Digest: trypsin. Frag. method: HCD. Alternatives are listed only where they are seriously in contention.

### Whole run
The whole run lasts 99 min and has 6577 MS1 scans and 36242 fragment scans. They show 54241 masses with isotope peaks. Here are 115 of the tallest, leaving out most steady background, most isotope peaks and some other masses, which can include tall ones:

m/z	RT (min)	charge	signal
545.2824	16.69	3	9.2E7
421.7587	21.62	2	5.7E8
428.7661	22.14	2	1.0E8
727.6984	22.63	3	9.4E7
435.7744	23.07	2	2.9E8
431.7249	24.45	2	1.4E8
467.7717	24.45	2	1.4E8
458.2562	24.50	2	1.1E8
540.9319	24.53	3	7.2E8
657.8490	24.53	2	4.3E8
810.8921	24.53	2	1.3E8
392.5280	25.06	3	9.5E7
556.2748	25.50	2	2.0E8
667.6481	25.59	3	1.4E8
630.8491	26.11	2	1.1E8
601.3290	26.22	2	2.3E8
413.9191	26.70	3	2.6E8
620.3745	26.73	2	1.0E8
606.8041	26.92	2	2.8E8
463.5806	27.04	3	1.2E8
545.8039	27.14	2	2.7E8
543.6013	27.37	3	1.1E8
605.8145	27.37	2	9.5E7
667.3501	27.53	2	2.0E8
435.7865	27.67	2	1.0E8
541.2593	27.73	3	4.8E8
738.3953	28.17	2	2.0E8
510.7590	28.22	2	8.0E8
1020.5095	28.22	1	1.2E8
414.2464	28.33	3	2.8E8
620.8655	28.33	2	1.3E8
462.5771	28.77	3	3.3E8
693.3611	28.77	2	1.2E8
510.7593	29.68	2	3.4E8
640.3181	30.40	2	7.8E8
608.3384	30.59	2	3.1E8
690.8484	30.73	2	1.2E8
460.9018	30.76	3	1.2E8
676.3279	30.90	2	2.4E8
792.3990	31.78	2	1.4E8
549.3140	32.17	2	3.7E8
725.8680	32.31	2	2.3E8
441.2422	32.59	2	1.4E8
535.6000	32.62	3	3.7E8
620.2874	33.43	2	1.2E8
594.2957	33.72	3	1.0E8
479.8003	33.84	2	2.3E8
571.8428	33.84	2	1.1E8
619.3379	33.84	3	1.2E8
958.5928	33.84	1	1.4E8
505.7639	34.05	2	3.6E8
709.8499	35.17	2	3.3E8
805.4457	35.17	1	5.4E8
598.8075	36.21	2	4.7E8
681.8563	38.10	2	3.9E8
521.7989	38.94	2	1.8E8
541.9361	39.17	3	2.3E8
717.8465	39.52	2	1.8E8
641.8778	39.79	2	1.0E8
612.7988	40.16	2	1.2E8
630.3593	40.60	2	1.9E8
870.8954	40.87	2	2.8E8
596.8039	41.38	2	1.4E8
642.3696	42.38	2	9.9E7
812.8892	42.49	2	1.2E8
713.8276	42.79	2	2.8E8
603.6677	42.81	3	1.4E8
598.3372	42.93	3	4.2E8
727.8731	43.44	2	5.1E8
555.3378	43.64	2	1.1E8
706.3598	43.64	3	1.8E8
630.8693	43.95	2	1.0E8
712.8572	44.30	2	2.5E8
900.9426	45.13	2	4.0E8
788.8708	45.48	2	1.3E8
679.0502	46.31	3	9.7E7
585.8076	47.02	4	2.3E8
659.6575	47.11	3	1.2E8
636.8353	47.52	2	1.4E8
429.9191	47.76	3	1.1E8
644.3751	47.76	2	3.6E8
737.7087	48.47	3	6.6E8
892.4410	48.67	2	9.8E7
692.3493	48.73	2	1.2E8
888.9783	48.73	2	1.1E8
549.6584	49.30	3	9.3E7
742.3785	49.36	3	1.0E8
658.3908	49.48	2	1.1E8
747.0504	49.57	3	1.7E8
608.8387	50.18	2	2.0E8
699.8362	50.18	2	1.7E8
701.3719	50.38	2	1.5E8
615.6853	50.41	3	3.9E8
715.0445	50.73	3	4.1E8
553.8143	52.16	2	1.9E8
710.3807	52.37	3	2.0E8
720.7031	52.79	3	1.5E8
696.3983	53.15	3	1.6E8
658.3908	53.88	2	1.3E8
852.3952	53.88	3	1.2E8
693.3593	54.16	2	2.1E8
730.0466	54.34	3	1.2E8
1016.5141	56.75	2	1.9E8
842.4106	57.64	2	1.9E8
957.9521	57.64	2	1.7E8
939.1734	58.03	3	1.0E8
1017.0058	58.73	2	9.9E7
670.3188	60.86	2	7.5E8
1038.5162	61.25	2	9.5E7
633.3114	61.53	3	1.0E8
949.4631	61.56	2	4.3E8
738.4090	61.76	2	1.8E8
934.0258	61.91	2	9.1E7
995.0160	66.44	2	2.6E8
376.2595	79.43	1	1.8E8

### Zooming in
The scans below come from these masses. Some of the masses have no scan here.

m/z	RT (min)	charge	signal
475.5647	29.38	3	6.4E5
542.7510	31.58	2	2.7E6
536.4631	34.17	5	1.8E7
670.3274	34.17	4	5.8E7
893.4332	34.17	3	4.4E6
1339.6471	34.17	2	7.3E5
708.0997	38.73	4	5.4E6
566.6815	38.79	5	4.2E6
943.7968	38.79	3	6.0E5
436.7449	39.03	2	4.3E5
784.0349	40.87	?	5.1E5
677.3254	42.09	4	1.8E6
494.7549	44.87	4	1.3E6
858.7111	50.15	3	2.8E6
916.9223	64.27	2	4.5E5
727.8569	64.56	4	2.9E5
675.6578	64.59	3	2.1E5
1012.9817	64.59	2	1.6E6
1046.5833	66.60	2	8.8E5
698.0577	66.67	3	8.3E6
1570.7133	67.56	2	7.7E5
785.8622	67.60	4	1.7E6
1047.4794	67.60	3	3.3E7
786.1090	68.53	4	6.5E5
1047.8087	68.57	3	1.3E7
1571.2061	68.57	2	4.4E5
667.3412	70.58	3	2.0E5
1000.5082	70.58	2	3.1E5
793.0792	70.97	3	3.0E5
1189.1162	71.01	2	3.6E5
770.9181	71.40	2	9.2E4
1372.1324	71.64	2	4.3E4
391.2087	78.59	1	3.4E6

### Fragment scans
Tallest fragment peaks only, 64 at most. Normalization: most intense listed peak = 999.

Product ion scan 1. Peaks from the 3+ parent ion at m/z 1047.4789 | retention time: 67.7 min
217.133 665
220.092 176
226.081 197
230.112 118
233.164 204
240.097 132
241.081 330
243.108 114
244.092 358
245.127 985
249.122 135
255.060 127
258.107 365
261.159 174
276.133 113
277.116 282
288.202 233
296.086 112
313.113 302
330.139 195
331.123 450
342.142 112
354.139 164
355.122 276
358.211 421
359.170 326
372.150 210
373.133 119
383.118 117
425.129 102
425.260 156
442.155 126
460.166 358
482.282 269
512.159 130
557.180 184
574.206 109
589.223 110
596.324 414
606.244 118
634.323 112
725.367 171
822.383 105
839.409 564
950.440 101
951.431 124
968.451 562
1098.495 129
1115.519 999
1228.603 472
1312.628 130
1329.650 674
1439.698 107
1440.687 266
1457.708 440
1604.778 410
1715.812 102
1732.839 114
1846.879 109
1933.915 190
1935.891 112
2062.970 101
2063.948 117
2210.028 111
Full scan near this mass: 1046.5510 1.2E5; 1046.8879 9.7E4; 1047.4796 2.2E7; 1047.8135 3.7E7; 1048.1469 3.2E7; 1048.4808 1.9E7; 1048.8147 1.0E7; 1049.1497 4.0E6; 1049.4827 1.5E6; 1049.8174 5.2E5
Top candidate: SDQENPFIFESNQFQTLFENENGHIR
Match confidence: confident, 99%
Interpreted peaks: 217.133 [int PF-CO], 230.112 [int QT], 233.164 [int FI-CO], 240.097 [int QE-H2O], 243.108 [int NQ], 244.092 [int DQ], 245.127 [int PF], 249.122 [int FE-CO], 258.107 [int QE], 261.159 [int FI], 276.133 [int QF], 277.116 [int FE], 288.202 [y2], 313.113 [b3-H2O], 330.139 [int SNQ], 331.123 [b3], 354.139 [int QEN-H2O], 355.122 [int DQE-H2O], 358.211 [int PFI], 359.170 [int NPF], 372.150 [int QEN], 373.133 [int DQE], 425.260 [y3], 442.155 [b4-H2O], 460.166 [b4], 482.282 [y4], 557.180 [b5-NH3], 574.206 [b5], 596.324 [y5], 634.323 [int PFIFE], 725.367 [y6], 822.383 [y7-NH3], 839.409 [y7], 950.440 [y8-H2O], 951.431 [y8-NH3], 968.451 [y8], 1098.495 [y9-NH3], 1115.519 [y9], 1228.603 [y10], 1312.628 [y11-NH3], 1329.650 [y11], 1439.698 [y12-H2O], 1440.687 [y12-NH3], 1457.708 [y12], 1604.778 [y13], 1715.812 [y14-NH3], 1732.839 [y14], 1846.879 [y15], 1933.915 [y16], 2210.028 [y18]

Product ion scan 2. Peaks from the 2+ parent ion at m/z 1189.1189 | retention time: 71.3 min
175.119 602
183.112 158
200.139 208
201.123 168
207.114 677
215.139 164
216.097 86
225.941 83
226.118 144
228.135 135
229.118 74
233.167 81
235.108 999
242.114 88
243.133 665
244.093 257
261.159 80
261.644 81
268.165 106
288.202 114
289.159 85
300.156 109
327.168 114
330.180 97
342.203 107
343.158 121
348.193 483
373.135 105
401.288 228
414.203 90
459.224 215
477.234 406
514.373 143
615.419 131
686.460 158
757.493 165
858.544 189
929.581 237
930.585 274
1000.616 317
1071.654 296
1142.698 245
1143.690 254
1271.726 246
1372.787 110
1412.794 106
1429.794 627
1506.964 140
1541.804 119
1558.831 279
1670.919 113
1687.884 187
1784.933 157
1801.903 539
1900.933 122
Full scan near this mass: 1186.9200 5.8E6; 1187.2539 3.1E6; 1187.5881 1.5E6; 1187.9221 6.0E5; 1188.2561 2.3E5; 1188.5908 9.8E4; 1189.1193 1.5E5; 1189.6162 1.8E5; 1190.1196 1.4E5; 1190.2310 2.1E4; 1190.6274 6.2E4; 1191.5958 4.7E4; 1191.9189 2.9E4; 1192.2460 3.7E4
Top candidate: SFIEVNEEGTEAAAATAATILLR
Match confidence: confident, 99%
Interpreted peaks: 175.119 [y1], 201.123 [int EV-CO], 207.114 [a2], 215.139 [int TI], 216.097 [int NE-CO], 229.118 [int EV], 233.167 [int FI-CO], 235.108 [b2], 243.133 [int IE], 244.093 [int NE], 261.159 [int FI], 288.202 [y2], 330.180 [b3-H2O], 342.203 [int IEV], 348.193 [b3], 373.135 [int NEE], 401.288 [y3], 459.224 [b4-H2O], 477.234 [b4], 514.373 [y4], 615.419 [y5], 686.460 [y6], 757.493 [y7], 858.544 [y8], 929.581 [y9], 930.585 [y9 M+1], 1000.616 [y10], 1071.654 [y11], 1142.698 [y12], 1271.726 [y13], 1372.787 [y14], 1412.794 [y15-NH3], 1429.794 [y15], 1541.804 [y16-NH3], 1558.831 [y16], 1687.884 [y17]

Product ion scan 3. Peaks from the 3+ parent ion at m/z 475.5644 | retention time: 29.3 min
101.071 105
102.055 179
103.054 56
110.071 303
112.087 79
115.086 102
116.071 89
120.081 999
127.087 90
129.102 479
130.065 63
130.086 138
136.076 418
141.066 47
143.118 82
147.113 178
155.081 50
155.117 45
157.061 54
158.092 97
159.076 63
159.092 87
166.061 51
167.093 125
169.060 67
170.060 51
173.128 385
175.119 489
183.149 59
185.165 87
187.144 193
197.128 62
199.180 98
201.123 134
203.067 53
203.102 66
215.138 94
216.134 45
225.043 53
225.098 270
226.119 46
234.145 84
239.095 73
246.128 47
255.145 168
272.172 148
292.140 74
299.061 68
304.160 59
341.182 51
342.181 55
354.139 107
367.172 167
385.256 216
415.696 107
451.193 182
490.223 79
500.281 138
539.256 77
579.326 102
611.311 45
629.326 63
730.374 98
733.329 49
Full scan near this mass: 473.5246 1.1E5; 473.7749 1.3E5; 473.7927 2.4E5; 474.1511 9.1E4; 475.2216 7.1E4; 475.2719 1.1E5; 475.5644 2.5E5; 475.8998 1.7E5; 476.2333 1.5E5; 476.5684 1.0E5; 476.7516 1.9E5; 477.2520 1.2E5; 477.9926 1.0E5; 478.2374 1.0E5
Top candidate: SHEPPFTEDLPR
Match confidence: confident, 99%
Interpreted peaks: 102.055 [Imm-E], 110.071 [Imm-H], 112.087 [Imm-R-NH3], 120.081 [Imm-F], 158.092 [y1-NH3], 175.119 [y1], 225.098 [b2], 255.145 [y2-NH3], 272.172 [y2], 342.181 [int PPF], 354.139 [b3], 385.256 [y3], 451.193 [b4], 500.281 [y4], 611.311 [y5-H2O], 629.326 [y5], 730.374 [y6]

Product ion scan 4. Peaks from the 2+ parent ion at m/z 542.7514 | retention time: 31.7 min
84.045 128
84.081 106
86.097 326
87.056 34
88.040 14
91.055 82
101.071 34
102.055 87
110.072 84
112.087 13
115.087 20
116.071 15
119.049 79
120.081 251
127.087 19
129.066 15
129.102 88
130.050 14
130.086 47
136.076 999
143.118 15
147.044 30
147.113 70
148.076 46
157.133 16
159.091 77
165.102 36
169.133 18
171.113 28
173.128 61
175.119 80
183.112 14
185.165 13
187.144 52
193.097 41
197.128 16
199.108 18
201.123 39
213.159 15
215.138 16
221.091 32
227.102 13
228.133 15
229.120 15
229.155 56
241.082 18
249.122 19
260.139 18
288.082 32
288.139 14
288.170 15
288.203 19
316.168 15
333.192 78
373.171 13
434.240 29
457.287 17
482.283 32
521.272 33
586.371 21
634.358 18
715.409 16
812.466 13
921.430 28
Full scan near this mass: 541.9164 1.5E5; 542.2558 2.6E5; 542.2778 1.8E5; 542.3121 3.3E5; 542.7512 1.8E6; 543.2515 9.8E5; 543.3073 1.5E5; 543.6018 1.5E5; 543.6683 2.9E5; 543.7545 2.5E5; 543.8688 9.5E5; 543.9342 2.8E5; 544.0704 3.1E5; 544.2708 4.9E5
Top candidate: YGDDLSTWK
Match confidence: tentative, 50%
Other candidates: YGDDISTWK - tentative, 50%
These differ only by I and L, which have the same mass.
Interpreted peaks (first sequence): 84.081 [Imm-K-NH3], 86.097 [Imm-L/I], 88.040 [Imm-D], 129.102 [y1-H2O], 130.086 [y1-NH3], 136.076 [Imm-Y], 147.113 [y1], 159.091 [Imm-W], 173.128 [int LS-CO], 183.112 [int LS-H2O], 193.097 [a2], 201.123 [int LS], 221.091 [b2], 229.120 [int DL], 288.082 [int GDD], 316.168 [y2-NH3], 333.192 [y2], 434.240 [y3], 521.272 [y4], 634.358 [y5], 921.430 [y8]

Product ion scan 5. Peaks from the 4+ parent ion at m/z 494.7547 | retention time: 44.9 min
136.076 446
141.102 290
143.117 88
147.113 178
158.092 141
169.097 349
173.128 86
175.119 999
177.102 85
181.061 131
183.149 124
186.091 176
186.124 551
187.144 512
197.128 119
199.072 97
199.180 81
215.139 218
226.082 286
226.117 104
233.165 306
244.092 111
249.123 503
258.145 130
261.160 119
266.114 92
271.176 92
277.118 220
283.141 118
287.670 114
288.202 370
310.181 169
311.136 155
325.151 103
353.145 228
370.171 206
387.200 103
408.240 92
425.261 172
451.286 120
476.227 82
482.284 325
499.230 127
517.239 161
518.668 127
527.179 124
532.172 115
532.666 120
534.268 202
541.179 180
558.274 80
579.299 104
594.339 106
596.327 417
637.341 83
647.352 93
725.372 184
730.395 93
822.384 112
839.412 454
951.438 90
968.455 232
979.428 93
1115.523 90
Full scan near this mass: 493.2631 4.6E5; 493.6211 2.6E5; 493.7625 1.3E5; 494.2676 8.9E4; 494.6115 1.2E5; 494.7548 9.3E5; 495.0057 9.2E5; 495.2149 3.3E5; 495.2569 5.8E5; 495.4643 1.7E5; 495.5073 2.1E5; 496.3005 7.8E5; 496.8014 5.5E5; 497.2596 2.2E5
Top candidate: [Carbamidomethyl]-SNKFLTLFENENGHIR
Match confidence: leaning, 65%
Other candidates: SNK[Carbamidomethyl]FLTLFENENGHIR - doubtful, 10%
Localization is not certain.
Interpreted peaks (first sequence): 158.092 [y1-NH3], 175.119 [y1], 271.176 [y2-NH3], 288.202 [y2], 370.171 [b3-NH3], 387.200 [b3], 408.240 [y3-NH3], 425.261 [y3], 482.284 [y4], 517.239 [b4-NH3], 534.268 [b4], 579.299 [y5-NH3], 596.327 [y5], 647.352 [b5], 725.372 [y6], 730.395 [b6-H2O], 822.384 [y7-NH3], 839.412 [y7], 968.455 [y8], 1115.523 [y9]

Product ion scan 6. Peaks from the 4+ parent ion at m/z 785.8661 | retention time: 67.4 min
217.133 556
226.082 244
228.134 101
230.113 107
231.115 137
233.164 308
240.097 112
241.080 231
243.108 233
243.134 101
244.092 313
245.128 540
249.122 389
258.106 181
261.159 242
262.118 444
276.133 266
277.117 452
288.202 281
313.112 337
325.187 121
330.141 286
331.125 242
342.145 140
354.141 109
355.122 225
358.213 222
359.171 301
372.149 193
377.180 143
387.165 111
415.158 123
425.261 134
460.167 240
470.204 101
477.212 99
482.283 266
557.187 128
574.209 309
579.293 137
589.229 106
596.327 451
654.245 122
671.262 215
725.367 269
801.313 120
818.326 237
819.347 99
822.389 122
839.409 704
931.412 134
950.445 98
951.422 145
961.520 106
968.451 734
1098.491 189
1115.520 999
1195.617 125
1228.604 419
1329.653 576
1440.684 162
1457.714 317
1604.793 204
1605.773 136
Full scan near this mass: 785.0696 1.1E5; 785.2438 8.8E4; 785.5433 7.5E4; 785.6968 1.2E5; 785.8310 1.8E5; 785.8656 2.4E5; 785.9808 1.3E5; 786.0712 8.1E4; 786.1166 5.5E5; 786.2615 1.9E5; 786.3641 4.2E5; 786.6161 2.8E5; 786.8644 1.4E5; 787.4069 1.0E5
The same neutral mass as scan 1, at another charge and at about the same time. Shared peaks include scan 1's y5, y6, y7, y8, y9, y10, y11 and y12.
Top candidate: SDQENPFIFESNQFQTLFENENGHIR
Match confidence: confident, 99%
Interpreted peaks: 217.133 [int PF-CO], 230.113 [int QT], 233.164 [int FI-CO], 240.097 [int QE-H2O], 243.108 [int NQ], 244.092 [int DQ], 245.128 [int PF], 249.122 [int FE-CO], 258.106 [int QE], 261.159 [int FI], 276.133 [int QF], 277.117 [int FE], 288.202 [y2], 313.112 [b3-H2O], 330.141 [int SNQ], 331.125 [b3], 354.141 [int QEN-H2O], 358.213 [int PFI], 359.171 [int NPF], 372.149 [int QEN], 377.180 [int FQT], 415.158 [int NENG], 425.261 [y3], 460.167 [b4], 477.212 [int SNQF], 482.283 [y4], 557.187 [b5-NH3], 574.209 [b5], 579.293 [y5-NH3], 596.327 [y5], 671.262 [b6], 725.367 [y6], 818.326 [b7], 822.389 [y7-NH3], 839.409 [y7], 931.412 [b8], 950.445 [y8-H2O], 951.422 [y8-NH3], 968.451 [y8], 1098.491 [y9-NH3], 1115.520 [y9], 1228.604 [y10], 1329.653 [y11], 1440.684 [y12-NH3], 1457.714 [y12]

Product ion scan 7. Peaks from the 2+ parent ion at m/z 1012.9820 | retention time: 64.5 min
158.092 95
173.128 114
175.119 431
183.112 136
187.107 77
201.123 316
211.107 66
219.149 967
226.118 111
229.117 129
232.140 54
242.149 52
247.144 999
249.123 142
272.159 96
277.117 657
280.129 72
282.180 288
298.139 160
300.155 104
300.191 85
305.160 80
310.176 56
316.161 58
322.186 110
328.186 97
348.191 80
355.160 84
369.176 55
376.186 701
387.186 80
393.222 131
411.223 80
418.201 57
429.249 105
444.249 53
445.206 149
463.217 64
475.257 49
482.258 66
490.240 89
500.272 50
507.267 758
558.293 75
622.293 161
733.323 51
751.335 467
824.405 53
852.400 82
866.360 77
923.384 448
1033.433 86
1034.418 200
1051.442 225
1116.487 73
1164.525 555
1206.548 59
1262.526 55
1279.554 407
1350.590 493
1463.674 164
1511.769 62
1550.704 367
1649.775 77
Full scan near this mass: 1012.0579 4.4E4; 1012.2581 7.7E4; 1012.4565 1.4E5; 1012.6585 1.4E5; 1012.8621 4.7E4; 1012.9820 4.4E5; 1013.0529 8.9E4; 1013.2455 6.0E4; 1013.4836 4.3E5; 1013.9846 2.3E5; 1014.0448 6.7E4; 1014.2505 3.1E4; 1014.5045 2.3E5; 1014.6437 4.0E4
Top candidate: VFEVSLADLQGDEDNAFR
Match confidence: confident, 99%
Interpreted peaks: 158.092 [y1-NH3], 173.128 [int SL-CO], 175.119 [y1], 183.112 [int SL-H2O], 187.107 [int VS], 201.123 [int SL], 211.107 [int EV-H2O], 219.149 [a2], 229.117 [int EV], 242.149 [int LQ], 247.144 [b2], 249.123 [int FE-CO], 272.159 [int SLA], 277.117 [int FE], 282.180 [int VSL-H2O], 300.155 [int LAD], 300.191 [int VSL], 305.160 [y2-NH3], 322.186 [y2], 348.191 [a3], 376.186 [b3], 387.186 [int SLAD], 393.222 [y3], 463.217 [int FEVS], 475.257 [b4], 490.240 [y4-NH3], 507.267 [y4], 622.293 [y5], 733.323 [y6-H2O], 751.335 [y6], 866.360 [y7], 923.384 [y8], 1033.433 [y9-H2O], 1034.418 [y9-NH3], 1051.442 [y9], 1164.525 [y10], 1262.526 [y11-NH3], 1279.554 [y11], 1350.590 [y12], 1463.674 [y13], 1550.704 [y14], 1649.775 [y15]

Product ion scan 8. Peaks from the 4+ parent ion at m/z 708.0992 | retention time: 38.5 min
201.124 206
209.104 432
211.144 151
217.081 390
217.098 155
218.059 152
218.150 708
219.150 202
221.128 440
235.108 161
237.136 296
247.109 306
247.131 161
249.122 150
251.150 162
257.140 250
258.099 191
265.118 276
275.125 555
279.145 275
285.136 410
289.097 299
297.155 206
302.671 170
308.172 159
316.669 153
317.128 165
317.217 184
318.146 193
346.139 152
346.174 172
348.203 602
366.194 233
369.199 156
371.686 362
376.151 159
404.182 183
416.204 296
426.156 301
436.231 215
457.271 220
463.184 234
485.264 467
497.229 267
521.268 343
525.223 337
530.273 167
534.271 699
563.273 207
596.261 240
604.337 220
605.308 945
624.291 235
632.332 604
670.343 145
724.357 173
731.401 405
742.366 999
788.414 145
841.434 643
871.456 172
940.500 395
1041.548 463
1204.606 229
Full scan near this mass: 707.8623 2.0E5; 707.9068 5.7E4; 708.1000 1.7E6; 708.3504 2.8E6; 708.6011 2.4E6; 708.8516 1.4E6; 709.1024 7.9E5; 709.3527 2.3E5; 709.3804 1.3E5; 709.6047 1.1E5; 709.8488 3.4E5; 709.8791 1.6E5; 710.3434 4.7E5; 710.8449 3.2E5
Top candidate: GQPIHHFVGTSTFSEYTVVHAGC[Carbamidomethyl]VAK
Match confidence: fairly confident, 90%
Interpreted peaks: 201.124 [y2-NH3], 218.150 [y2], 289.097 [int AGC[Carbamidomethyl]], 308.172 [int VHA], 317.128 [int GC[Carbamidomethyl]V], 317.217 [y3], 348.203 [int PIH], 371.686 [y7²⁺], 426.156 [int HAGC[Carbamidomethyl]], 485.264 [int PIHH], 534.271 [y5], 605.308 [y6], 632.332 [int PIHHF], 670.343 [b6], 731.401 [int PIHHFV], 742.366 [y7], 841.434 [y8], 940.500 [y9], 1041.548 [y10], 1204.606 [y11]

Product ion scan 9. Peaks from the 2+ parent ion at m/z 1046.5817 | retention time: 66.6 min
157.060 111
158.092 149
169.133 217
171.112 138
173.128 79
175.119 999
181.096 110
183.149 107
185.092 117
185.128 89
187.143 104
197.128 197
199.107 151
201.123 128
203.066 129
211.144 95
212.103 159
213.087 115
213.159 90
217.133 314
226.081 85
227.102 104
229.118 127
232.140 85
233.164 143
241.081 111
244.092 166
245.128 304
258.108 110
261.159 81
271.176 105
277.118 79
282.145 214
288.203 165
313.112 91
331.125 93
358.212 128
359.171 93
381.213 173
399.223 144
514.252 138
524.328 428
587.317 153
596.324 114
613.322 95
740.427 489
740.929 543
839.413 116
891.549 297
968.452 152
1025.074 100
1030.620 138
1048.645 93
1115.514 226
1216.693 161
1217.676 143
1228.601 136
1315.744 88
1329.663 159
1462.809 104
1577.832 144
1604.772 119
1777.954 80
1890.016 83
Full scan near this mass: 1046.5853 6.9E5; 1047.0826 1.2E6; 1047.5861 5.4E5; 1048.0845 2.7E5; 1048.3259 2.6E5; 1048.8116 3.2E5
Top candidate: VPTTVDFVADRPFLFVIR
Match confidence: fairly confident, 90%
Interpreted peaks: 158.092 [y1-NH3], 169.133 [a2], 175.119 [y1], 197.128 [b2], 271.176 [y2-NH3], 288.203 [y2], 358.212 [int PFL], 381.213 [b4-H2O], 399.223 [b4], 514.252 [int PTTVD], 613.322 [b6], 740.427 [y12²⁺], 740.929 [y12²⁺ M+1], 891.549 [y7], 1030.620 [y8-NH3], 1216.693 [y10-NH3], 1315.744 [y11-NH3], 1462.809 [y12-NH3], 1777.954 [y15-NH3]

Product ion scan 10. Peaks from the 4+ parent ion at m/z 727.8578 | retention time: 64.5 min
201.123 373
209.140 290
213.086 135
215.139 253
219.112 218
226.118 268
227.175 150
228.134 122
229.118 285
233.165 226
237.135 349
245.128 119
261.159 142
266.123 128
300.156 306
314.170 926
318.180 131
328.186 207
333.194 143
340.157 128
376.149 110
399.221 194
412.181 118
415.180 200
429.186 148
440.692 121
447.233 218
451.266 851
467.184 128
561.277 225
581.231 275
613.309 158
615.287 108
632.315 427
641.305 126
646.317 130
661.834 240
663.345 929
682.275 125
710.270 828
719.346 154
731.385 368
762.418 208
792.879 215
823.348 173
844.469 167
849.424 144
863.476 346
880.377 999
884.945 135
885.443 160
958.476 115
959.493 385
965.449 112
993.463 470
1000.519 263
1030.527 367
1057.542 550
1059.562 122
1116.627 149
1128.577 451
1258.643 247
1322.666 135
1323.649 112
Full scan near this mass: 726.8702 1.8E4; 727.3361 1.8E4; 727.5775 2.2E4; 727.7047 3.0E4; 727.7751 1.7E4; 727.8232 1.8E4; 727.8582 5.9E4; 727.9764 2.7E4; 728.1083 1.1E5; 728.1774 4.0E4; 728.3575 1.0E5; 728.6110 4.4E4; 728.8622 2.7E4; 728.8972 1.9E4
Top candidate: HVDDNELGLFAIFDGHAGHTVPDYLR
Match confidence: confident, 99%
Interpreted peaks: 201.123 [int TV], 209.140 [a2], 213.086 [int PD], 219.112 [int FA], 233.165 [int LF-CO], 237.135 [b2], 261.159 [int LF], 266.123 [int GHA], 300.156 [int ELG], 318.180 [int GLF], 376.149 [int PDY], 412.181 [b7²⁺], 440.692 [b8²⁺], 451.266 [y3], 467.184 [b4], 581.231 [b5], 646.317 [y5-NH3], 661.834 [y12²⁺], 663.345 [y5], 682.275 [a6], 710.270 [b6], 719.346 [y13²⁺], 762.418 [y6], 792.879 [y14²⁺], 849.424 [y15²⁺], 880.377 [b8], 884.945 [y16²⁺], 885.443 [y16²⁺ M+1], 958.476 [y17²⁺], 993.463 [b9], 1000.519 [y8], 1057.542 [y9], 1128.577 [y10], 1322.666 [y12]

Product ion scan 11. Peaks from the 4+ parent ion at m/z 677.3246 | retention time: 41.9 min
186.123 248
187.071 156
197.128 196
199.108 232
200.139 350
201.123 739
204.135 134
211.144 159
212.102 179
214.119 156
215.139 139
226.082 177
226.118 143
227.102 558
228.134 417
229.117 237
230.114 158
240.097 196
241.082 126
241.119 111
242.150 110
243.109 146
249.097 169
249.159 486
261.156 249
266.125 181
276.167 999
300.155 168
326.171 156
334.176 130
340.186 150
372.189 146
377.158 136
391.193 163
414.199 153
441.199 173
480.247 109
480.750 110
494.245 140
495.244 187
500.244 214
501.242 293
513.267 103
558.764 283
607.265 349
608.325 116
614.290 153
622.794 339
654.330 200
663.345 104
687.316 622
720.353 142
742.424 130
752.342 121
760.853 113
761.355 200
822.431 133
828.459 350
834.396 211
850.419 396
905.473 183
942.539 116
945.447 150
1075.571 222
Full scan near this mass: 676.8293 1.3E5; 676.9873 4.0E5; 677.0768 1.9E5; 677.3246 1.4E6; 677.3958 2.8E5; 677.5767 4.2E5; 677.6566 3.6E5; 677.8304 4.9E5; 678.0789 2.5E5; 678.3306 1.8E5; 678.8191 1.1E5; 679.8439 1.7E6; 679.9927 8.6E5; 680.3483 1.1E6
Top candidate: [Formyl]-RFYLAGNHEQEFLQYQHQQGGK
Match confidence: leaning, 70%
Interpreted peaks: 186.123 [y2-H2O], 204.135 [y2], 242.150 [int LAG], 243.109 [int AGN], 261.156 [y3], 340.186 [b5²⁺], 372.189 [y4-NH3], 494.245 [b8²⁺], 495.244 [b3], 500.244 [y5-NH3], 558.764 [b9²⁺], 608.325 [b4], 614.290 [b10-NH3²⁺], 622.794 [b10²⁺], 654.330 [y6], 687.316 [b11²⁺], 752.342 [b12-NH3²⁺], 760.853 [b12²⁺], 761.355 [b12²⁺ M+1], 822.431 [a7], 850.419 [b7], 945.447 [y8]

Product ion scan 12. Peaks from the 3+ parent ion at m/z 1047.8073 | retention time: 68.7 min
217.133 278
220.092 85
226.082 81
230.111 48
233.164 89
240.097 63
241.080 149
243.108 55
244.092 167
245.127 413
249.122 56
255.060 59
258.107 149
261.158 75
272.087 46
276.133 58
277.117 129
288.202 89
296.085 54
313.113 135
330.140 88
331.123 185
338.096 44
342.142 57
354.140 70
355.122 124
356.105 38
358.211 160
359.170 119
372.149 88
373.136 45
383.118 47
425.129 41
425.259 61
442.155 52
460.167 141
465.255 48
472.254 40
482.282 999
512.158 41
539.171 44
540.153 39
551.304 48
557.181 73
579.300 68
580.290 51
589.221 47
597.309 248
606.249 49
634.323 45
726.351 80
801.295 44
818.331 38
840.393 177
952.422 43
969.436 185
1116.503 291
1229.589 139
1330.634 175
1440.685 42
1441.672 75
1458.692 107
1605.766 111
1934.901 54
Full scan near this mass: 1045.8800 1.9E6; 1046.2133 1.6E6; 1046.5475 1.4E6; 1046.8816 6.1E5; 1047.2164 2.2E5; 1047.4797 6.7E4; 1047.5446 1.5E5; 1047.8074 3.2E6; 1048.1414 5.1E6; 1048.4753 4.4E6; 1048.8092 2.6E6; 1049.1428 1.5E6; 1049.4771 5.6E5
Compared with scan 6, this peptide measures about 0.96 Da heavier. Recurring here: scan 6's b3, b4, b7, y2, y3 and y4. Shifted by that mass: that scan's y7 to 840.393, y8 to 969.436, y9 to 1116.503, y10 to 1229.589, y11 to 1330.634.
Top candidate: SDQENPFIFESNQFQTLFENEN[Deamidated]GHIR
Match confidence: confident, 99%
Interpreted peaks: 217.133 [int PF-CO], 230.111 [int QT], 233.164 [int FI-CO], 240.097 [int QE-H2O], 243.108 [int NQ], 244.092 [int DQ], 245.127 [int PF], 249.122 [int FE-CO], 258.107 [int QE], 261.158 [int FI], 276.133 [int QF], 277.117 [int FE], 288.202 [y2], 313.113 [b3-H2O], 330.140 [int SNQ], 331.123 [b3], 354.140 [int QEN-H2O], 355.122 [int DQE-H2O], 358.211 [int PFI], 359.170 [int NPF], 372.149 [int QEN], 373.136 [int DQE], 425.259 [y3], 442.155 [b4-H2O], 460.167 [b4], 465.255 [y4-NH3], 472.254 [int NPFI], 482.282 [y4], 557.181 [b5-NH3], 597.309 [y5], 634.323 [int PFIFE], 726.351 [y6], 801.295 [b7-NH3], 818.331 [b7], 840.393 [y7], 969.436 [y8], 1116.503 [y9], 1229.589 [y10], 1330.634 [y11], 1440.685 [y12-H2O], 1441.672 [y12-NH3], 1458.692 [y12], 1605.766 [y13], 1934.901 [y16]

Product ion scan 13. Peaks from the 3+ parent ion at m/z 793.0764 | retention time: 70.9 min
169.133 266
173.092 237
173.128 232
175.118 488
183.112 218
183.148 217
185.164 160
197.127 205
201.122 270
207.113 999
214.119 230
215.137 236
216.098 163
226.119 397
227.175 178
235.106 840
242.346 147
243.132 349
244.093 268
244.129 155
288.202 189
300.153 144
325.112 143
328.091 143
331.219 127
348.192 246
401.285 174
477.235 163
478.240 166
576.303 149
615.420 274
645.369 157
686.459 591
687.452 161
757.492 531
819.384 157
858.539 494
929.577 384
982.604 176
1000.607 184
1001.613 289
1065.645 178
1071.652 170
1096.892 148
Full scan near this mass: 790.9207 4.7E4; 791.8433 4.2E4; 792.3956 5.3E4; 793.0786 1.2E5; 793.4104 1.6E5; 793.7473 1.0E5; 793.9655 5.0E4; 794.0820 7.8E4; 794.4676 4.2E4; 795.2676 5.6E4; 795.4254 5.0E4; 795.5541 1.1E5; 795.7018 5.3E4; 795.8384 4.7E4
Same neutral mass as scan 2, at another charge and at about the same time. Shared peaks include that scan's y3, y5, y6, y7, y8, y9, y10 and y11.
Top candidate: SFIEVNEEGTEAAAATAATILLR
Match confidence: confident, 99%
Interpreted peaks: 173.092 [int AT], 175.118 [y1], 197.127 [int TI-H2O], 207.113 [a2], 214.119 [int VN], 215.137 [int TI], 216.098 [int NE-CO], 226.119 [int AAT-H2O], 227.175 [int IL], 235.106 [b2], 243.132 [int IE], 244.093 [int NE], 244.129 [int AAT], 288.202 [y2], 348.192 [b3], 401.285 [y3], 477.235 [b4], 576.303 [b5], 615.420 [y5], 686.459 [y6], 757.492 [y7], 819.384 [b7], 858.539 [y8], 929.577 [y9], 982.604 [y10-H2O], 1000.607 [y10], 1071.652 [y11]

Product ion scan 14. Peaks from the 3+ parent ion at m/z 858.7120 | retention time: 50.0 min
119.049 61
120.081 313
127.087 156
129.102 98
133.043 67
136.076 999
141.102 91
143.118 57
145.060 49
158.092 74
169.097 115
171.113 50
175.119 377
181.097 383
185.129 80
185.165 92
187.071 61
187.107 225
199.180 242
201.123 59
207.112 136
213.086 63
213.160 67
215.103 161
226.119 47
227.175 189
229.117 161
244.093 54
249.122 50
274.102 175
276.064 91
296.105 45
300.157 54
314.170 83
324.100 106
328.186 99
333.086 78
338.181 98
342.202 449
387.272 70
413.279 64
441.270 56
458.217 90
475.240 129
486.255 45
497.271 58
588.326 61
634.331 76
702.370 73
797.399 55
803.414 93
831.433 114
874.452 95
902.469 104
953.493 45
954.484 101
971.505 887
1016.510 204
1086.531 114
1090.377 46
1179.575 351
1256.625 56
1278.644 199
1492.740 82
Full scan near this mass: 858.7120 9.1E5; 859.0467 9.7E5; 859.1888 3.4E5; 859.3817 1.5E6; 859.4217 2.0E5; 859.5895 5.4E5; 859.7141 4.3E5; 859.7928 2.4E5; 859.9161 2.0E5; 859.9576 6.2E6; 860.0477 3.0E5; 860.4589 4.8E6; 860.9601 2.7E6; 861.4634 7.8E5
Top candidate: YC[Carbamidomethyl]DGSSFTGDVEAVDPATNLHYR
Match confidence: confident, 99%
Interpreted peaks: 120.081 [Imm-F], 133.043 [Imm-C(cam)], 136.076 [Imm-Y], 141.102 [int PA-CO], 143.118 [int AV-CO], 145.060 [int GS], 158.092 [y1-NH3], 169.097 [int PA], 171.113 [int AV], 175.119 [y1], 187.107 [int DV-CO], 201.123 [int VE-CO], 213.086 [int DP], 215.103 [int DV], 229.117 [int VE], 249.122 [int FT], 274.102 [int TGD], 276.064 [int C[Carbamidomethyl]D], 296.105 [a2], 300.157 [int VEA], 324.100 [b2], 333.086 [int C[Carbamidomethyl]DG], 338.181 [y2], 458.217 [y3-NH3], 475.240 [y3], 486.255 [y8²⁺], 497.271 [int PATNL], 588.326 [y4], 634.331 [int PATNLH], 702.370 [y5], 803.414 [y6], 874.452 [y7], 953.493 [y8-H2O], 954.484 [y8-NH3], 971.505 [y8], 1086.531 [y9], 1090.377 [b10], 1256.625 [y11]

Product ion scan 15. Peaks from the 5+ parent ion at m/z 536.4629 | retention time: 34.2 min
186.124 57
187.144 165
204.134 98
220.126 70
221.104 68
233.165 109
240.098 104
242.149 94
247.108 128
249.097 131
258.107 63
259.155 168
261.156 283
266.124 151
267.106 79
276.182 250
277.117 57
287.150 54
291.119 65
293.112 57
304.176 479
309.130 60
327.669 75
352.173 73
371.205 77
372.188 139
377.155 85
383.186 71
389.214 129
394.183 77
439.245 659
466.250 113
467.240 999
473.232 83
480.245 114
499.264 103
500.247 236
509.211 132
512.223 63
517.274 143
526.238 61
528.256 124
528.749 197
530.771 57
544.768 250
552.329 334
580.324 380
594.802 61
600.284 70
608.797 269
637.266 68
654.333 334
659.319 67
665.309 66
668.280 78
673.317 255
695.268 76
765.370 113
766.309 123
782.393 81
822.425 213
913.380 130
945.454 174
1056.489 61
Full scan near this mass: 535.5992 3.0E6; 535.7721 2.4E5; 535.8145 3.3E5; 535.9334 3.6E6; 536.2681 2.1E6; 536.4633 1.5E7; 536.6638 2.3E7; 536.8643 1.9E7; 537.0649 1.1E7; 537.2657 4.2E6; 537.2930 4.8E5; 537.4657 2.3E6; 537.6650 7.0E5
Top candidate: RFYLAGNHEQEFLQYQHQQGGK
Match confidence: confident, 99%
Interpreted peaks: 186.124 [y2-H2O], 204.134 [y2], 240.098 [int EQ-H2O], 242.149 [int LQ], 258.107 [int EQ], 261.156 [y3], 266.124 [int QH], 276.182 [a2], 277.117 [int EF], 287.150 [b2-NH3], 304.176 [b2], 309.130 [int GNH], 327.669 [y6²⁺], 371.205 [y4-H2O], 372.188 [y4-NH3], 383.186 [y7-NH3²⁺], 389.214 [y4], 394.183 [int QHQ], 439.245 [a3], 467.240 [b3], 473.232 [y8²⁺], 480.245 [b8²⁺], 500.247 [y5-NH3], 509.211 [int NHEQ], 517.274 [y5], 528.749 [y9-NH3²⁺], 544.768 [b9²⁺], 552.329 [a4], 580.324 [b4], 600.284 [b10-NH3²⁺], 608.797 [b10²⁺], 654.333 [y6], 673.317 [b11²⁺], 765.370 [y7-NH3], 782.393 [y7], 822.425 [b7], 945.454 [y8], 1056.489 [y9-NH3]

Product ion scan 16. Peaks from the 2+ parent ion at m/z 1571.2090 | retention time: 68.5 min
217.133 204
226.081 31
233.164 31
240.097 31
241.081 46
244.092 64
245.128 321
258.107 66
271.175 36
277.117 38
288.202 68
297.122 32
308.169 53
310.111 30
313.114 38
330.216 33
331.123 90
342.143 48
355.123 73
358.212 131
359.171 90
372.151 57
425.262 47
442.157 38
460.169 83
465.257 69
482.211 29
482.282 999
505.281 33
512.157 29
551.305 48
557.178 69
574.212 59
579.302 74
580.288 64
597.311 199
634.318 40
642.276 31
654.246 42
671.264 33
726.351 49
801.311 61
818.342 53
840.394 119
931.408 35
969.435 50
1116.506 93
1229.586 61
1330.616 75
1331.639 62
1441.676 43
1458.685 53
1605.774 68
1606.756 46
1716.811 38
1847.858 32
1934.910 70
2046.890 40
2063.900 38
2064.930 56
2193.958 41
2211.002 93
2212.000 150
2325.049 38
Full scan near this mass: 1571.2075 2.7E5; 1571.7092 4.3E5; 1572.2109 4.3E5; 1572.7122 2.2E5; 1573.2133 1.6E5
Same neutral mass as scan 12, in a different charge state and at about the same time. Recurring here: that scan's y7, y8, y9, y10, y11, y12, y13 and y16.
Top candidate: SDQENPFIFESNQFQTLFENEN[Deamidated]GHIR
Match confidence: confident, 99%
Interpreted peaks: 217.133 [int PF-CO], 240.097 [int QE-H2O], 244.092 [int DQ], 245.128 [int PF], 258.107 [int QE], 271.175 [y2-NH3], 277.117 [int FE], 288.202 [y2], 308.169 [int GHI], 313.114 [b3-H2O], 331.123 [b3], 358.212 [int PFI], 359.171 [int NPF], 372.151 [int QEN], 425.262 [y3], 442.157 [b4-H2O], 460.169 [b4], 465.257 [y4-NH3], 482.282 [y4], 505.281 [int PFIF], 557.178 [b5-NH3], 574.212 [b5], 580.288 [y5-NH3], 597.311 [y5], 634.318 [int PFIFE], 654.246 [b6-NH3], 671.264 [b6], 726.351 [y6], 801.311 [b7-NH3], 818.342 [b7], 840.394 [y7], 931.408 [b8], 969.435 [y8], 1116.506 [y9], 1229.586 [y10], 1330.616 [y11], 1441.676 [y12-NH3], 1458.685 [y12], 1605.774 [y13], 1716.811 [y14-NH3], 1847.858 [y15], 1934.910 [y16], 2046.890 [y17-NH3], 2193.958 [y18-NH3], 2211.002 [y18], 2212.000 [y18 M+1]

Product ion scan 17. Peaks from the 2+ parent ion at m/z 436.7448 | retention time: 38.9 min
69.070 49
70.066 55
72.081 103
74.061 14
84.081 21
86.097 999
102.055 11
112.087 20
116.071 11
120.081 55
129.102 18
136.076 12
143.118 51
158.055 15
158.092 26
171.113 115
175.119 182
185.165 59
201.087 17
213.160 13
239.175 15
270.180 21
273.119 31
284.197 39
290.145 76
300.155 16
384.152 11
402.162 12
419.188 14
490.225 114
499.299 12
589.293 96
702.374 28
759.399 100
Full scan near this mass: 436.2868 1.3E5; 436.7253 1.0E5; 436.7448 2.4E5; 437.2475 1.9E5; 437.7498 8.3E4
Top candidate: IGLVAEDR
Match confidence: confident, 99%
Interpreted peaks: 72.081 [Imm-V], 86.097 [Imm-L/I], 102.055 [Imm-E], 112.087 [Imm-R-NH3], 143.118 [a2], 158.092 [y1-NH3], 171.113 [b2], 175.119 [y1], 185.165 [int LV-CO], 201.087 [int AE], 213.160 [int LV], 270.180 [int GLV], 273.119 [y2-NH3], 284.197 [b3], 290.145 [y2], 300.155 [int VAE], 402.162 [y3-NH3], 419.188 [y3], 490.225 [y4], 589.293 [y5], 702.374 [y6], 759.399 [y7]

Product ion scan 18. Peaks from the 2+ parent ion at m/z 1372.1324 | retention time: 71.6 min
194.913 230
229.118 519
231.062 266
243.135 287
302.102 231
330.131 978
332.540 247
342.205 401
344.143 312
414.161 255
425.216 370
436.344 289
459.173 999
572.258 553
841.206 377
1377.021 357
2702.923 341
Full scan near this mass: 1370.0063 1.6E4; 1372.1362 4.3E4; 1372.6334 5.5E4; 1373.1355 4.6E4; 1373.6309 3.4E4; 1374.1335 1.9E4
Top candidate: DDVELVAVNDPFITTDYM[Oxidation]TYMFK
Match confidence: tentative, 55%
Interpreted peaks: 229.118 [int VE], 231.062 [b2], 243.135 [int EL], 330.131 [b3], 342.205 [int VEL], 344.143 [int DVE], 459.173 [b4], 572.258 [b5]

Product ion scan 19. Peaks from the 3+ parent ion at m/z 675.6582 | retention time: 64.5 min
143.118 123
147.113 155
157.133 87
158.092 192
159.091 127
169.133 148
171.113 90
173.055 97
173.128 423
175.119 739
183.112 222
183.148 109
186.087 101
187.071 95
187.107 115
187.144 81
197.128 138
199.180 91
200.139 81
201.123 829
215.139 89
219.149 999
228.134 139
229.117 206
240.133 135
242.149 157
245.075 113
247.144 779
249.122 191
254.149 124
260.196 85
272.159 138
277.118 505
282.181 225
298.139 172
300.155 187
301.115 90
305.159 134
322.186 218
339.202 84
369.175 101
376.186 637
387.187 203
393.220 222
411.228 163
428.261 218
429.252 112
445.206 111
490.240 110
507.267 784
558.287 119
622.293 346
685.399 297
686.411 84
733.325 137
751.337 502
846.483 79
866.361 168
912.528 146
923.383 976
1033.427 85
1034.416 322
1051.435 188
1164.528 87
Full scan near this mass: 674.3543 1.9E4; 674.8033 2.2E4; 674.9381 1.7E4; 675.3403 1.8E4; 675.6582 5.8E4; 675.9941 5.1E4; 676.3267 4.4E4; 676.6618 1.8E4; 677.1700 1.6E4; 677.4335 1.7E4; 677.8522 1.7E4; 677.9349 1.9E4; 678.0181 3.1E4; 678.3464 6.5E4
Same neutral mass as scan 7, in a different charge state and at about the same time. Recurring here: scan 7's y3, y4, y5, y6, y7, y8, y9 and y10.
Top candidate: VFEVSLADLQGDEDNAFR
Match confidence: confident, 99%
Interpreted peaks: 158.092 [y1-NH3], 173.055 [int GD], 173.128 [int SL-CO], 175.119 [y1], 183.112 [int SL-H2O], 186.087 [int QG], 187.071 [int AD], 187.107 [int VS], 201.123 [int SL], 219.149 [a2], 229.117 [int EV], 242.149 [int LQ], 245.075 [int DE], 247.144 [b2], 249.122 [int FE-CO], 254.149 [int SLA-H2O], 272.159 [int SLA], 277.118 [int FE], 300.155 [int LAD], 301.115 [int QGD], 305.159 [y2-NH3], 322.186 [y2], 376.186 [b3], 387.187 [int SLAD], 393.220 [y3], 490.240 [y4-NH3], 507.267 [y4], 622.293 [y5], 733.325 [y6-H2O], 751.337 [y6], 866.361 [y7], 923.383 [y8], 1033.427 [y9-H2O], 1034.416 [y9-NH3], 1051.435 [y9], 1164.528 [y10]

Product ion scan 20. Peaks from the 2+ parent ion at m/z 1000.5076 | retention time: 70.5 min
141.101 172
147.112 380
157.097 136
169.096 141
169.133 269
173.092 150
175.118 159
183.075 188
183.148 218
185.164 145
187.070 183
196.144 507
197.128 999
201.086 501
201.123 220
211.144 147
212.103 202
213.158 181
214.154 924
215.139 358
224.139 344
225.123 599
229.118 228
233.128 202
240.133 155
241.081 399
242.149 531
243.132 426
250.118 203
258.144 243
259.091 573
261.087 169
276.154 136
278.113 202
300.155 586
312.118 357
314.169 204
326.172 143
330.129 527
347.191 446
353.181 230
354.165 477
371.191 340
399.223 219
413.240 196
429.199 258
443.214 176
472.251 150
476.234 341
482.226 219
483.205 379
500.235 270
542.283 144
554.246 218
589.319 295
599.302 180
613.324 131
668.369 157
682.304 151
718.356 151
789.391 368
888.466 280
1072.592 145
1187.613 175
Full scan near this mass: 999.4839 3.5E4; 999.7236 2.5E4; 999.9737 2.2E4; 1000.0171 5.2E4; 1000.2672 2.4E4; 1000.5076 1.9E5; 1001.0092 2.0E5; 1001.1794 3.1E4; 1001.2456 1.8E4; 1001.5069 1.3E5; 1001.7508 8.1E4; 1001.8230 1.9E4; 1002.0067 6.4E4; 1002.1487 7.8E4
Top candidate: QLEEAEIDAIVAEIEAEK
Match confidence: confident, 99%
Interpreted peaks: 147.112 [y1], 173.092 [int EA-CO], 183.075 [int EA-H2O], 185.164 [int IV-CO], 187.070 [int DA], 201.086 [int EA], 201.123 [int ID-CO], 213.158 [int IV], 214.154 [a2], 215.139 [int LE-CO], 224.139 [b2-H2O], 225.123 [b2-NH3], 229.118 [int ID], 241.081 [int EE-H2O], 242.149 [b2], 243.132 [int LE], 258.144 [y2-H2O], 259.091 [int EE], 276.154 [y2], 300.155 [int IDA], 312.118 [int EEA-H2O], 314.169 [int AEI], 330.129 [int EEA], 347.191 [y3], 353.181 [b3-H2O], 354.165 [b3-NH3], 371.191 [b3], 399.223 [int DAIV], 413.240 [int IDAI], 429.199 [int AEID], 443.214 [int LEEA], 476.234 [y4], 482.226 [b4-H2O], 483.205 [b4-NH3], 500.235 [b4], 554.246 [b5-NH3], 589.319 [y5], 682.304 [b6-H2O], 718.356 [y6], 789.391 [y7], 888.466 [y8], 1072.592 [y10], 1187.613 [y11]

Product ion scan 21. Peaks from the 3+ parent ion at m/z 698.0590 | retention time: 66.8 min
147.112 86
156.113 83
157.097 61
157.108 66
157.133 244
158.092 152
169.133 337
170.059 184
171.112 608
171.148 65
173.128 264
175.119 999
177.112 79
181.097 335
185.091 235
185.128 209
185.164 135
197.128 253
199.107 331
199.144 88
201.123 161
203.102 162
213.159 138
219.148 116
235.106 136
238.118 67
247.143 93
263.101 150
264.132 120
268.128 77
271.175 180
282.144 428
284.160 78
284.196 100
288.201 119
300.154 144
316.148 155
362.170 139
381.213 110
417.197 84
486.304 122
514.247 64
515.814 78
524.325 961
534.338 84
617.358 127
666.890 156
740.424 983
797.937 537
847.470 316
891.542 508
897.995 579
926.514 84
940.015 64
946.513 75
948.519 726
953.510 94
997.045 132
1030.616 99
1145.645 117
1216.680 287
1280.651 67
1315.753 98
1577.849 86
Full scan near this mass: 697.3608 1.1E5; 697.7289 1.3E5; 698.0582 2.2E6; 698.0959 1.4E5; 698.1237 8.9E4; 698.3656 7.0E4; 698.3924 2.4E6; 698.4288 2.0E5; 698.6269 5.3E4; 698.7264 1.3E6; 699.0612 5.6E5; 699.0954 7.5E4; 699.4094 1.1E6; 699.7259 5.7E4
Same neutral mass as scan 9, in a different charge state and at about the same time. Shared peaks include that scan's b2, y1, y2, y7 and y12²⁺.
Top candidate: VPTTVDFVADRPFLFVIR
Match confidence: confident, 99%
Interpreted peaks: 157.108 [y1-H2O], 158.092 [y1-NH3], 169.133 [a2], 171.112 [int VA], 173.128 [int TV-CO], 175.119 [y1], 181.097 [int PT-H2O], 185.091 [int TT-H2O], 185.164 [int VI-CO], 197.128 [b2], 199.107 [int PT], 201.123 [int TV], 203.102 [int TT], 213.159 [int VI], 219.148 [int FV-CO], 235.106 [int DF-CO], 247.143 [int FV], 263.101 [int DF], 271.175 [y2-NH3], 282.144 [int PTT-H2O], 288.201 [y2], 300.154 [int PTT], 316.148 [int TVD], 362.170 [int VDF], 381.213 [b4-H2O], 417.197 [int TTVD], 514.247 [int PTTVD], 515.814 [y8-NH3²⁺], 524.325 [y8²⁺], 534.338 [y4], 617.358 [y10²⁺], 666.890 [y11²⁺], 740.424 [y12²⁺], 797.937 [y13²⁺], 847.470 [y14²⁺], 891.542 [y7], 897.995 [y15²⁺], 948.519 [y16²⁺], 997.045 [y17²⁺], 1030.616 [y8-NH3], 1145.645 [y9-NH3], 1216.680 [y10-NH3], 1280.651 [b12-H2O], 1315.753 [y11-NH3], 1577.849 [y13-NH3]

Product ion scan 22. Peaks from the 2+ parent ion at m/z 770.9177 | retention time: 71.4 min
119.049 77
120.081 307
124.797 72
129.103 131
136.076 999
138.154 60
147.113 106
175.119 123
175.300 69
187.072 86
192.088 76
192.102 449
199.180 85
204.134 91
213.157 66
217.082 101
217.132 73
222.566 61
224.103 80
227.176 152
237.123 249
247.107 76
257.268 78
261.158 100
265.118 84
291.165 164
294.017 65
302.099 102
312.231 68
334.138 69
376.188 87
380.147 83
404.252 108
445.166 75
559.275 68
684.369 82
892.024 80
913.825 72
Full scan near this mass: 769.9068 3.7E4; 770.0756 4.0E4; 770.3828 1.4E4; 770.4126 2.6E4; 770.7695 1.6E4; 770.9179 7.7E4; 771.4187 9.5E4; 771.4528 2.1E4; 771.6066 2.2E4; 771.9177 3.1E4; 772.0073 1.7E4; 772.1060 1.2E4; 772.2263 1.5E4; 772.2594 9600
Top candidate: YTDADFILVVLSGK
Match confidence: fairly confident, 85%
Interpreted peaks: 120.081 [Imm-F], 129.103 [y1-H2O], 136.076 [Imm-Y], 147.113 [y1], 187.072 [int DA], 199.180 [int IL-CO], 204.134 [y2], 217.082 [int TD], 227.176 [int IL], 237.123 [a2], 247.107 [b2-H2O], 261.158 [int FI], 265.118 [b2], 291.165 [y3], 302.099 [int DAD], 334.138 [int ADF], 376.188 [int DFI], 380.147 [b3], 404.252 [y4]

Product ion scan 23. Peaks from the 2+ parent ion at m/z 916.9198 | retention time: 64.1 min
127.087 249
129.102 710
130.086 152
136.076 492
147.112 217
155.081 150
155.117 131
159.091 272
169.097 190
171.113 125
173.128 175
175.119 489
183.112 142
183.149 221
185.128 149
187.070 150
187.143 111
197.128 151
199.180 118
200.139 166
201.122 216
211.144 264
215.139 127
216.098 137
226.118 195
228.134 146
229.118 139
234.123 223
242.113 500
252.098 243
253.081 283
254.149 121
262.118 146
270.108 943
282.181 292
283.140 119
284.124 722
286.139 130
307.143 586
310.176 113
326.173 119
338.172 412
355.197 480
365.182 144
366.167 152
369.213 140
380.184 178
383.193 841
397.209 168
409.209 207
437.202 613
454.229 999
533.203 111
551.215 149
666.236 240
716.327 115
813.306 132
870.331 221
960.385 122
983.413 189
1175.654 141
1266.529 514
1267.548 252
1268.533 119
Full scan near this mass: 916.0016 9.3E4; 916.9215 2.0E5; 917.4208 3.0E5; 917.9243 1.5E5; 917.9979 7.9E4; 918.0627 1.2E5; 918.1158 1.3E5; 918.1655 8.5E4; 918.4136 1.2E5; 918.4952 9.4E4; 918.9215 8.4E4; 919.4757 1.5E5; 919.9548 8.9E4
Top candidate: [Carbamidomethyl]-DPLAIPADLGFDEDC[Carbamidomethyl]K
Match confidence: tentative, 40%
Other candidates: D[Carbamidomethyl]PLAIPADLGFDEDC[Carbamidomethyl]K - doubtful, 30%
Localization is not certain.
Interpreted peaks (first sequence): 129.102 [y1-H2O], 130.086 [y1-NH3], 147.112 [y1], 242.113 [a2], 252.098 [b2-H2O], 270.108 [b2], 282.181 [int PLA], 284.124 [int PAD], 286.139 [int DLG], 307.143 [y2], 355.197 [a3], 365.182 [b3-H2O], 383.193 [b3], 397.209 [int IPAD], 454.229 [b4], 533.203 [y4-H2O], 551.215 [y4], 666.236 [y5], 813.306 [y6], 870.331 [y7], 983.413 [y8], 1266.529 [y11]

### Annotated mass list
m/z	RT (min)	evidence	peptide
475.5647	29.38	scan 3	SHEPPFTEDLPR
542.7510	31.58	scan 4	YGDDLSTWK (I or L uncertain)
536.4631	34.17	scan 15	RFYLAGNHEQEFLQYQHQQGGK
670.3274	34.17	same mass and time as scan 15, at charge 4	RFYLAGNHEQEFLQYQHQQGGK
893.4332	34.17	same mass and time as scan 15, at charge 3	RFYLAGNHEQEFLQYQHQQGGK
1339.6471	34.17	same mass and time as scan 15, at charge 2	RFYLAGNHEQEFLQYQHQQGGK
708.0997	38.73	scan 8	GQPIHHFVGTSTFSEYTVVHAGC[Carbamidomethyl]VAK
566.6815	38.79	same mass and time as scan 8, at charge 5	GQPIHHFVGTSTFSEYTVVHAGC[Carbamidomethyl]VAK
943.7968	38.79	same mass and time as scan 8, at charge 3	GQPIHHFVGTSTFSEYTVVHAGC[Carbamidomethyl]VAK
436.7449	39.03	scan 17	IGLVAEDR
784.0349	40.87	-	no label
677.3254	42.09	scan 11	[Formyl]-RFYLAGNHEQEFLQYQHQQGGK (uncertain)
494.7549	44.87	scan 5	[Carbamidomethyl]-SNKFLTLFENENGHIR (uncertain)
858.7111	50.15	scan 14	YC[Carbamidomethyl]DGSSFTGDVEAVDPATNLHYR
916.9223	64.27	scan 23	[Carbamidomethyl]-DPLAIPADLGFDEDC[Carbamidomethyl]K (only a guess)
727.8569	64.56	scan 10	HVDDNELGLFAIFDGHAGHTVPDYLR
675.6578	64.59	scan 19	VFEVSLADLQGDEDNAFR
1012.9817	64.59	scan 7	VFEVSLADLQGDEDNAFR
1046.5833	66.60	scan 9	VPTTVDFVADRPFLFVIR
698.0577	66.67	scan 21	VPTTVDFVADRPFLFVIR
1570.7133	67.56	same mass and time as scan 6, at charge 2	SDQENPFIFESNQFQTLFENENGHIR
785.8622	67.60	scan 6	SDQENPFIFESNQFQTLFENENGHIR
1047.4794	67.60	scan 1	SDQENPFIFESNQFQTLFENENGHIR
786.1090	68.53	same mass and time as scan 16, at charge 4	SDQENPFIFESNQFQTLFENEN[Deamidated]GHIR
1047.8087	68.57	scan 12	SDQENPFIFESNQFQTLFENEN[Deamidated]GHIR
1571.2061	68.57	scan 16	SDQENPFIFESNQFQTLFENEN[Deamidated]GHIR
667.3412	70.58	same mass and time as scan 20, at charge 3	QLEEAEIDAIVAEIEAEK
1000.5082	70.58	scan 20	QLEEAEIDAIVAEIEAEK
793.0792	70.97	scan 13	SFIEVNEEGTEAAAATAATILLR
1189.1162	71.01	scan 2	SFIEVNEEGTEAAAATAATILLR
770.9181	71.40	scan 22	YTDADFILVVLSGK
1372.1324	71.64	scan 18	DDVELVAVNDPFITTDYM[Oxidation]TYMFK (uncertain)
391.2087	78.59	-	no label